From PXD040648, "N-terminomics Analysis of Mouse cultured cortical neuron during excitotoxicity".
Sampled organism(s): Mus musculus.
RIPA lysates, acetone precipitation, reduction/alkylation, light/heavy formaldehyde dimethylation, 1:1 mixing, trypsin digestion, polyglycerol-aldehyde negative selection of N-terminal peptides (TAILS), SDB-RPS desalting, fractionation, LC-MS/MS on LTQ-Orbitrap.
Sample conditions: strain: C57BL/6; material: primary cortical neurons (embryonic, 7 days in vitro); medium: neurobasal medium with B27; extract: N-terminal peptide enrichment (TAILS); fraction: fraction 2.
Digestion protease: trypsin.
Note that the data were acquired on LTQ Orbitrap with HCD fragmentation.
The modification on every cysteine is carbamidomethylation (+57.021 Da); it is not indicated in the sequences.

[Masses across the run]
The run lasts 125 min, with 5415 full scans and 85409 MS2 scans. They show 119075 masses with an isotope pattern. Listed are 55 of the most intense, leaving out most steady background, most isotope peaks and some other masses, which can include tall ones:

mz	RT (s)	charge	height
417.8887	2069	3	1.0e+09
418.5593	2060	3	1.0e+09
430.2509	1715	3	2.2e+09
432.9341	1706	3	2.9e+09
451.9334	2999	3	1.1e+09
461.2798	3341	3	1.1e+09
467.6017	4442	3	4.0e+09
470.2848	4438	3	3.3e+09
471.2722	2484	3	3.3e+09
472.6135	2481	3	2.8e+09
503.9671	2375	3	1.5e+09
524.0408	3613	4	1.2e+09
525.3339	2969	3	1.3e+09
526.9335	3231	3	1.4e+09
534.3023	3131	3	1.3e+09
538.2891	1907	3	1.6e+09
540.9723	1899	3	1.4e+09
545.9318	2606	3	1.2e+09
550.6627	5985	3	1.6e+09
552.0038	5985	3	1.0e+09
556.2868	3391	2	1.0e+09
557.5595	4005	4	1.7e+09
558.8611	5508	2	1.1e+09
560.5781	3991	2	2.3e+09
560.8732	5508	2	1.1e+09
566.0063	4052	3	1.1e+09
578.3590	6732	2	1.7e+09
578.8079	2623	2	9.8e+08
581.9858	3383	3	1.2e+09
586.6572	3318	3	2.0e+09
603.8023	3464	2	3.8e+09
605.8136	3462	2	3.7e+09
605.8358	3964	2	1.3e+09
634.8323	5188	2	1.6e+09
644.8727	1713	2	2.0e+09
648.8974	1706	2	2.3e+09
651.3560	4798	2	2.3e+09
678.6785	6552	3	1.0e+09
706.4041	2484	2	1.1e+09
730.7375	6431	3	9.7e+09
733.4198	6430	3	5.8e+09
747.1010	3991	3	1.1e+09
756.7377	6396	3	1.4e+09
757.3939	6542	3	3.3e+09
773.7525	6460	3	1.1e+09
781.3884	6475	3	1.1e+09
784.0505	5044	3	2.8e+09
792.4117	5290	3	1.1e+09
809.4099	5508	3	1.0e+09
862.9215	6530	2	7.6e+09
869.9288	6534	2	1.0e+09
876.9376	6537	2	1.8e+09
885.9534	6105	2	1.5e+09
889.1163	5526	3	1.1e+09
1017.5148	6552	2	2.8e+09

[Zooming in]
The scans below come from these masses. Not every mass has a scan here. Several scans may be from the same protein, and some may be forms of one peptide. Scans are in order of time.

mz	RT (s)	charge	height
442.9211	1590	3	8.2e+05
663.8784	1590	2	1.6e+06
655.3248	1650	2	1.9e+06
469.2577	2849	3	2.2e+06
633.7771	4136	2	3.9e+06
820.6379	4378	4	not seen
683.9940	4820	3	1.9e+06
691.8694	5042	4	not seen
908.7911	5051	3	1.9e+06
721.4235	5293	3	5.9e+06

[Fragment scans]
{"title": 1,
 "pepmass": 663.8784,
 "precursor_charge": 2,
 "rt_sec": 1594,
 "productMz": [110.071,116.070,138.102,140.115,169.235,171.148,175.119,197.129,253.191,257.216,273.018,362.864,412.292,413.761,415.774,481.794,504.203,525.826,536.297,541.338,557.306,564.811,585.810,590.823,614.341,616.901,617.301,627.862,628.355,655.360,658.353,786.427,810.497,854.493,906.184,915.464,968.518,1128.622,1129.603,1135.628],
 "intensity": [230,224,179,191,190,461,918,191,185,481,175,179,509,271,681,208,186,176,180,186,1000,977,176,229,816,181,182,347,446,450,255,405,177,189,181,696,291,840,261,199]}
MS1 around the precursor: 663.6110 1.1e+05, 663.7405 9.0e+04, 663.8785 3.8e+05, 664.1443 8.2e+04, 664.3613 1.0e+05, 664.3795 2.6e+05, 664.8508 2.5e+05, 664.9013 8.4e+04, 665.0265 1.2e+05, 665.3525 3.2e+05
Proposed peptides: {"VVGK(me2)EQGQNLAR": "very likely, 90%"}
Protein: Ras-related protein Rap-1A (Rap1a, P62835) (or a close relative)
Assignments: 171.148 -> a2 | 175.119 -> y1 | 412.292 -> b4 | 536.297 -> y9++ | 541.338 -> b5 | 564.811 -> y10++ | 614.341 -> y11++ | 655.360 -> parent-NH3++ | 658.353 -> y6 | 786.427 -> y7 | 915.464 -> y8 | 968.518 -> b9 | 1128.622 -> y10 | 1135.628 -> b11-NH3

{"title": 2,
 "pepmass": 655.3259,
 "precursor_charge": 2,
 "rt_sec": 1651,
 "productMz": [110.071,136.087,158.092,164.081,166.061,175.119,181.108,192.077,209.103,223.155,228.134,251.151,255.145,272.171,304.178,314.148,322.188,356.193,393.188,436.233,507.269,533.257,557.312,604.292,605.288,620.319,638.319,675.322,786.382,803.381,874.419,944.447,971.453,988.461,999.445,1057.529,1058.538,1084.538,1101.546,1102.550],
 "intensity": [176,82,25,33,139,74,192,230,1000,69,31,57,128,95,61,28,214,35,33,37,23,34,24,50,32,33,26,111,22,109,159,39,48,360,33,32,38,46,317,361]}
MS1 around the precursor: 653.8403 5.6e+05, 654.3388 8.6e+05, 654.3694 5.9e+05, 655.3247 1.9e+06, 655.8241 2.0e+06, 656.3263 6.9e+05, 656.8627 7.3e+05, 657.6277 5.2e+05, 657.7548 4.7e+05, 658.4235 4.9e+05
Proposed peptides: {"AHLNAQAACTPR": "near certain, 99%"}
Protein: Nestin (Nes, Q6P5H2)
Assignments: 110.071 -> imm. H | 158.092 -> y1-NH3 | 175.119 -> y1 | 181.108 -> a2 | 209.103 -> b2 | 223.155 -> int HL-CO | 228.134 -> int LN | 251.151 -> int HL | 255.145 -> y2-NH3 | 272.171 -> y2 | 304.178 -> b3-H2O | 314.148 -> int NAQ | 322.188 -> b3 | 356.193 -> y3-NH3 | 393.188 -> y7-H2O++ | 436.233 -> b4 | 507.269 -> b5 | 604.292 -> y5 | 675.322 -> y6 | 803.381 -> y7 | 874.419 -> y8 | 988.461 -> y9 | 1101.546 -> y10 | 1102.550 -> y10 iso1

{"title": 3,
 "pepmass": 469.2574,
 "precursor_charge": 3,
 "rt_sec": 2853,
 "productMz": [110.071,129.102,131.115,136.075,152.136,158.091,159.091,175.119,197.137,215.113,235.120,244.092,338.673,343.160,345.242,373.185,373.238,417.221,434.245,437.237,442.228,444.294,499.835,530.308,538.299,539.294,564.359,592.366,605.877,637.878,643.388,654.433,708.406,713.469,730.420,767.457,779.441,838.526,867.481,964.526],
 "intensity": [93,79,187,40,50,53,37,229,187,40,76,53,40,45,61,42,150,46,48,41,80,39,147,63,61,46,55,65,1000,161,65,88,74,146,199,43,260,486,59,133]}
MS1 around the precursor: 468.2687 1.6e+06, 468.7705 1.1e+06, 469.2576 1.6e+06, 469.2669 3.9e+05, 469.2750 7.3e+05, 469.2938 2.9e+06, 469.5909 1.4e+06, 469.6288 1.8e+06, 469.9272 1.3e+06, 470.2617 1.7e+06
Proposed peptides: {"(me2)-AQDVPHSLLQGGR": "very likely, 90%"}
Protein: Nestin (Nes, Q6P5H2)
Assignments: 110.071 -> imm. H | 158.091 -> y1-NH3 | 175.119 -> y1 | 215.113 -> y2-NH3 | 338.673 -> b6++ | 343.160 -> b3 | 373.185 -> b7-H2O++ | 417.221 -> y4 | 434.245 -> y8++ | 442.228 -> b4 | 530.308 -> y5 | 643.388 -> y6 | 730.420 -> y7 | 867.481 -> y8 | 964.526 -> y9

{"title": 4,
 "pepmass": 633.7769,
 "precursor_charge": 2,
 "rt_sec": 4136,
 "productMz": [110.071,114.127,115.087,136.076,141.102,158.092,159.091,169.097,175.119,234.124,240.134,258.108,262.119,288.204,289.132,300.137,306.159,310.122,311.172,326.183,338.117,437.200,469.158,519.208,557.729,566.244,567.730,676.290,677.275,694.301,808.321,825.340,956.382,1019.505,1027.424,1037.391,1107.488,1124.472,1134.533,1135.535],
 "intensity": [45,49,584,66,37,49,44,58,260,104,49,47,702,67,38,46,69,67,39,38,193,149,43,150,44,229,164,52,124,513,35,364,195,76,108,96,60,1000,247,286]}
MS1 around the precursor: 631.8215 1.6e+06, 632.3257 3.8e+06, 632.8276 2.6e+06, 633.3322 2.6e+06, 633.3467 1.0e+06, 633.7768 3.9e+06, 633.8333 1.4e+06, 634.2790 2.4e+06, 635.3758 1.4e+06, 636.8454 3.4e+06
Proposed peptides: {"(me2)-NPAMMQEMMR": "very likely, 90%"}
Protein: Ubiquilin-2 (Ubqln2, Q9QZM0) (or a close relative)
Assignments: 115.087 -> a1 | 141.102 -> int PA-CO | 158.092 -> y1-NH3 | 169.097 -> int PA | 175.119 -> y1 | 240.134 -> b2 | 258.108 -> int QE | 289.132 -> y2-NH3 | 300.137 -> int PAM | 306.159 -> y2 | 311.172 -> b3 | 437.200 -> y3 | 566.244 -> y4 | 676.290 -> y5-H2O | 677.275 -> y5-NH3 | 694.301 -> y5 | 808.321 -> y6-NH3 | 825.340 -> y6 | 956.382 -> y7 | 1027.424 -> y8 | 1124.472 -> y9

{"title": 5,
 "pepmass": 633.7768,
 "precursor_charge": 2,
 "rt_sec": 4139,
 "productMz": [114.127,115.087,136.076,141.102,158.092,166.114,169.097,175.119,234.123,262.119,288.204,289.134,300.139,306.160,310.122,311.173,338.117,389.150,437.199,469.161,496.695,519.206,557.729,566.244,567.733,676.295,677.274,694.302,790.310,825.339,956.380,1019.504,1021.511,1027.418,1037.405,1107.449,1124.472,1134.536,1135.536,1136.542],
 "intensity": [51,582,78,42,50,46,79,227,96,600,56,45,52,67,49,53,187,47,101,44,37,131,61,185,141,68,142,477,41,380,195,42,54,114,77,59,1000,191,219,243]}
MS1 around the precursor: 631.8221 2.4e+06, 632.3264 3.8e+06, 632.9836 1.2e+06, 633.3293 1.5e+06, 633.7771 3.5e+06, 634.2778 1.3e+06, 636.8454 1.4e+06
Same precursor as scan 4 and at about the same time. Shared peaks include that scan's y2, y3, y4, y5, y6, y7, y8 and y9.
Proposed peptides: {"(me2)-NPAMMQEMMR": "very likely, 90%"}
Protein: Ubiquilin-2 (Ubqln2, Q9QZM0) (or a close relative)
Assignments: 115.087 -> a1 | 141.102 -> int PA-CO | 158.092 -> y1-NH3 | 169.097 -> int PA | 175.119 -> y1 | 289.134 -> y2-NH3 | 300.139 -> int PAM | 306.160 -> y2 | 311.173 -> b3 | 389.150 -> int MQE | 437.199 -> y3 | 566.244 -> y4 | 676.295 -> y5-H2O | 677.274 -> y5-NH3 | 694.302 -> y5 | 825.339 -> y6 | 956.380 -> y7 | 1027.418 -> y8 | 1107.449 -> y9-NH3 | 1124.472 -> y9

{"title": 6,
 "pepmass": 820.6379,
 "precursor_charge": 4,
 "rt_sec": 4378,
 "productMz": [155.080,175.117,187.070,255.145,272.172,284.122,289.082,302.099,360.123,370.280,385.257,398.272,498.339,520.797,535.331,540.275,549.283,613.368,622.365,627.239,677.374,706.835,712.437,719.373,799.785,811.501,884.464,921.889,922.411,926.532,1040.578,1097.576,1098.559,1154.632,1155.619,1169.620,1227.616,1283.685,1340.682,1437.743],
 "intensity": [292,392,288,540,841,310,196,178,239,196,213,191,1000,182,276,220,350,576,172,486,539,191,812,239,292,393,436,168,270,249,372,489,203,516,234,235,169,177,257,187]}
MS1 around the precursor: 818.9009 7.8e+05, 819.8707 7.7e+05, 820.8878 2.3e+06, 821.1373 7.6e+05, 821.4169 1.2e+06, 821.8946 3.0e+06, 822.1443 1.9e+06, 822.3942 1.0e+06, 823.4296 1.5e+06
Proposed peptides: {"GIAK(me2)HSTSATDEGEDGEEPGEGGNDVVDLLPR": "likely, 80%"}
Protein: Cytoskeleton-associated protein 5 (Ckap5, A2AGT5), if the peptide is right
Assignments: 155.080 -> int PG | 175.117 -> y1 | 187.070 -> int EG | 255.145 -> y2-NH3 | 272.172 -> y2 | 284.122 -> int EPG | 302.099 -> int DEG | 370.280 -> a4 | 385.257 -> y3 | 398.272 -> b4 | 498.339 -> y4 | 520.797 -> y9++ | 535.331 -> b5 | 540.275 -> b11-H2O++ | 549.283 -> b11++ | 613.368 -> y5 | 622.365 -> b6 | 706.835 -> b14++ | 712.437 -> y6 | 719.373 -> y14++ | 811.501 -> y7 | 921.889 -> b18++ | 926.532 -> y8 | 1040.578 -> y9 | 1097.576 -> b11 | 1154.632 -> y11 | 1340.682 -> y13 | 1437.743 -> y14

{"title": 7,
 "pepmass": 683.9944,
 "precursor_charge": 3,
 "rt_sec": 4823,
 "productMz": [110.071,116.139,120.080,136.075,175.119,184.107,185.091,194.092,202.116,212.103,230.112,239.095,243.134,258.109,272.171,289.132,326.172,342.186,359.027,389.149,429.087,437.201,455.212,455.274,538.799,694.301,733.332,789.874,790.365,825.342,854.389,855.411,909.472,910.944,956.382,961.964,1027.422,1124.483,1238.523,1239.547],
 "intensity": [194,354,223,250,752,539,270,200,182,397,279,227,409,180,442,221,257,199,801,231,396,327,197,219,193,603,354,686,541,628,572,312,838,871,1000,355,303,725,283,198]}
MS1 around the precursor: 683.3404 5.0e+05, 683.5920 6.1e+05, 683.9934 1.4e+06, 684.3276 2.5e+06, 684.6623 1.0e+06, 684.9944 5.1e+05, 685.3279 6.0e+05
Proposed peptides: {"QTLELARNPAMMQEMMR": "toss-up, 50%", "QTLEIARNPAMMQEMMR": "toss-up, 50%"}
Protein: Ubiquilin-2 (Ubqln2, Q9QZM0) (or a close relative)
Assignments (best match): 175.119 -> y1 | 202.116 -> a2 | 212.103 -> b2-H2O | 230.112 -> b2 | 243.134 -> int LE | 258.109 -> int QE | 289.132 -> y2-NH3 | 326.172 -> b3-NH3 | 342.186 -> int ARN | 389.149 -> int MQE | 437.201 -> y3 | 455.212 -> b4-NH3 | 455.274 -> int LARN | 538.799 -> b10-H2O++ | 694.301 -> y5 | 733.332 -> y12++ | 789.874 -> y13++ | 825.342 -> y6 | 854.389 -> y14++ | 909.472 -> b8-NH3 | 910.944 -> y15++ | 956.382 -> y7 | 1027.422 -> y8 | 1124.483 -> y9 | 1238.523 -> y10

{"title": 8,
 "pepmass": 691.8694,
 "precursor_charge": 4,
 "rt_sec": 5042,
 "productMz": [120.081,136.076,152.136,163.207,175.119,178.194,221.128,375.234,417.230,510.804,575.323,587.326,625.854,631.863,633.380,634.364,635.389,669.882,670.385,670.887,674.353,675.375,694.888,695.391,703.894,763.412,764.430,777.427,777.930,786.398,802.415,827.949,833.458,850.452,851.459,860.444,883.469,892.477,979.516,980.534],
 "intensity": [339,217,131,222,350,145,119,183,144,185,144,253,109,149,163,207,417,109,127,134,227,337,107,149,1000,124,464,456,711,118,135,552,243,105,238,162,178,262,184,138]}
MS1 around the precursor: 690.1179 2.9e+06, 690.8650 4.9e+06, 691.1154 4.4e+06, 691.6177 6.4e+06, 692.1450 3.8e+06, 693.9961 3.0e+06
Proposed peptides: {"(me2+4)-K(me2+4)SLEDESQETFGSLEK(me2+4)ENLESLR": "very likely, 90%"}
Protein: Nestin (Nes, Q6P5H2)
Assignments: 120.081 -> imm. F | 175.119 -> y1 | 375.234 -> y3 | 510.804 -> y8++ | 575.323 -> y9++ | 631.863 -> y10++ | 675.375 -> y11++ | 694.888 -> y12-H2O++ | 695.391 -> y12-NH3++ | 703.894 -> y12++ | 777.427 -> y13++ | 777.930 -> y13++ iso1 | 827.949 -> y14++ | 860.444 -> y7 | 883.469 -> y15-H2O++ | 892.477 -> y15++

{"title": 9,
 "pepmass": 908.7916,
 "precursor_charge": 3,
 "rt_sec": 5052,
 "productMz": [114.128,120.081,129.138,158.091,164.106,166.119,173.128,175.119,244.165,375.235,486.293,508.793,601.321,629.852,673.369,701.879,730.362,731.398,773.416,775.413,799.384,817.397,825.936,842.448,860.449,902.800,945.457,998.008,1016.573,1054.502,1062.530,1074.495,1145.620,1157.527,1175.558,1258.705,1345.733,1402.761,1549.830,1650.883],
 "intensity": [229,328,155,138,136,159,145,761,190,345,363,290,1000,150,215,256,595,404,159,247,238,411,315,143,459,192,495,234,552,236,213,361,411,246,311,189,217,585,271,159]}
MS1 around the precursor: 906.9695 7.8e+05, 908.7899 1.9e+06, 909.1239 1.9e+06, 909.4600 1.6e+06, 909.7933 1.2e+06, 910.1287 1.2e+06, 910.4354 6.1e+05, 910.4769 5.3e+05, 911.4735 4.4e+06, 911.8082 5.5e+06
Against scan 8, the neutral mass is about 40.10 Da lighter. Shared peaks include that scan's y1, y3 and y7.
Proposed peptides: {"K(me2)SLEDESQETFGSLEK(me2)ENLESLR": "likely, 65%", "(me2)-KSLEDESQETFGSLEK(me2)ENLESLR": "long shot, 25%"}
Protein: Nestin (Nes, Q6P5H2)
Assignments (best match): 120.081 -> imm. F | 129.138 -> a1 | 158.091 -> y1-NH3 | 175.119 -> y1 | 244.165 -> b2 | 375.235 -> y3 | 486.293 -> b4 | 508.793 -> y8++ | 601.321 -> b5 | 629.852 -> y10++ | 673.369 -> y11++ | 701.879 -> y12++ | 730.362 -> b6 | 731.398 -> y6 | 775.413 -> y13++ | 799.384 -> b7-H2O | 817.397 -> b7 | 825.936 -> y14++ | 842.448 -> y7-H2O | 860.449 -> y7 | 902.800 -> parent-H2O+++ | 945.457 -> b8 | 998.008 -> y17++ | 1016.573 -> y8 | 1054.502 -> b18++ | 1062.530 -> y18++ | 1074.495 -> b9 | 1145.620 -> y9 | 1157.527 -> b10-H2O | 1175.558 -> b10 | 1258.705 -> y10 | 1345.733 -> y11 | 1402.761 -> y12 | 1549.830 -> y13 | 1650.883 -> y14

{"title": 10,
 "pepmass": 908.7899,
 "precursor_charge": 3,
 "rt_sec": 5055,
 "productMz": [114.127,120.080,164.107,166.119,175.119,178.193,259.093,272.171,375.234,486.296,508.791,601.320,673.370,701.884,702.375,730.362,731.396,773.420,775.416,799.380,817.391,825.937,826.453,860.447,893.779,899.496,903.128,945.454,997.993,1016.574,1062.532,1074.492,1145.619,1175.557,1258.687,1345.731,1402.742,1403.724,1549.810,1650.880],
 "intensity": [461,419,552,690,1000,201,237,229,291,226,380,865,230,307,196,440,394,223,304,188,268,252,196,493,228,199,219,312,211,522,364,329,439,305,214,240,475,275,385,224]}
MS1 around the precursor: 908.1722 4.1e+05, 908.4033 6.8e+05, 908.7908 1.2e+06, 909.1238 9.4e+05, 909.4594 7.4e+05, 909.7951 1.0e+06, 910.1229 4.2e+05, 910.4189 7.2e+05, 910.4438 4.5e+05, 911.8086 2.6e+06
Against scan 8, this peptide measures about 40.10 Da lighter. Recurring here: scan 8's y1, y3 and y7.
Proposed peptides: {"K(me2)SLEDESQETFGSLEK(me2)ENLESLR": "likely, 80%", "(me2)-KSLEDESQETFGSLEK(me2)ENLESLR": "long shot, 5%"}
Protein: Nestin (Nes, Q6P5H2)
Assignments (best match): 120.080 -> imm. F | 175.119 -> y1 | 375.234 -> y3 | 486.296 -> b4 | 508.791 -> y8++ | 601.320 -> b5 | 673.370 -> y11++ | 701.884 -> y12++ | 730.362 -> b6 | 731.396 -> y6 | 775.416 -> y13++ | 799.380 -> b7-H2O | 817.391 -> b7 | 825.937 -> y14++ | 860.447 -> y7 | 903.128 -> parent-NH3+++ | 945.454 -> b8 | 997.993 -> y17++ | 1016.574 -> y8 | 1062.532 -> y18++ | 1074.492 -> b9 | 1145.619 -> y9 | 1175.557 -> b10 | 1258.687 -> y10 | 1345.731 -> y11 | 1402.742 -> y12 | 1549.810 -> y13 | 1650.880 -> y14

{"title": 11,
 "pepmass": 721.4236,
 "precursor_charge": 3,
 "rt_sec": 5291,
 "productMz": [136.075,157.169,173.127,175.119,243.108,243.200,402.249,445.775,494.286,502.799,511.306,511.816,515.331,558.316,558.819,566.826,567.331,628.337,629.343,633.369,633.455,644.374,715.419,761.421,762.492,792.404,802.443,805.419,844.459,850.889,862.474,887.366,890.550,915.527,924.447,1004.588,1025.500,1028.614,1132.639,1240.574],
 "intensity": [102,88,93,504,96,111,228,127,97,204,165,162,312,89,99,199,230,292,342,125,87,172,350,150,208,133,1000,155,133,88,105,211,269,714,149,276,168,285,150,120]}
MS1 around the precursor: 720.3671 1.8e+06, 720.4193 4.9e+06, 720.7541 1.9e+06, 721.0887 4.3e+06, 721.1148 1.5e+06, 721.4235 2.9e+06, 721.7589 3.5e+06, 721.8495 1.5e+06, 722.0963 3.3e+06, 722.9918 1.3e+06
Proposed peptides: {"(me2+4)-VK(me2+4)TLEEQNQLLSAELGGLR": "toss-up, 40%"}
Protein: Nestin (Nes, Q6P5H2), if the peptide is right
Assignments: 175.119 -> y1 | 243.108 -> int QN | 402.249 -> y4 | 515.331 -> y5 | 644.374 -> y6 | 802.443 -> y8 | 915.527 -> y9 | 1028.614 -> y10

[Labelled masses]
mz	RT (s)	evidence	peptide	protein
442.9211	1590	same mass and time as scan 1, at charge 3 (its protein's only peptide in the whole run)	VVGK(me2)EQGQNLAR	Rap1a (or a close relative) (rests on one peptide)
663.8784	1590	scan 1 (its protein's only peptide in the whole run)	VVGK(me2)EQGQNLAR	Rap1a (or a close relative) (rests on one peptide)
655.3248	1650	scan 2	AHLNAQAACTPR	Nes
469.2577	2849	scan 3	(me2)-AQDVPHSLLQGGR	Nes
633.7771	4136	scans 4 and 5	(me2)-NPAMMQEMMR	Ubqln2 (or a close relative)
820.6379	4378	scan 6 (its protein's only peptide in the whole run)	GIAK(me2)HSTSATDEGEDGEEPGEGGNDVVDLLPR (uncertain)	Ckap5, if the peptide is right (rests on one peptide)
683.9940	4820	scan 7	QTLELARNPAMMQEMMR (I or L uncertain)	Ubqln2 (or a close relative)
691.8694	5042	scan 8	(me2+4)-K(me2+4)SLEDESQETFGSLEK(me2+4)ENLESLR	Nes
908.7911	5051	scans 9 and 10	K(me2)SLEDESQETFGSLEK(me2)ENLESLR (site uncertain)	Nes
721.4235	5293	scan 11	(me2+4)-VK(me2+4)TLEEQNQLLSAELGGLR (only a guess)	Nes, if the peptide is right

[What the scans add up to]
- Scans 2, 3, 8, 9 and 10: 3 peptides of Nestin (Nes, Q6P5H2). These scans cover residues 149-160, 407-419 and 1009-1031 of its 1864 residues. Scan 11 may belong here too.
- Scans 4, 5 and 7: 2 peptides of Ubiquilin-2 (Ubqln2, Q9QZM0). These scans cover residues 244-260 of its 638 residues. Each could also come from a close relative.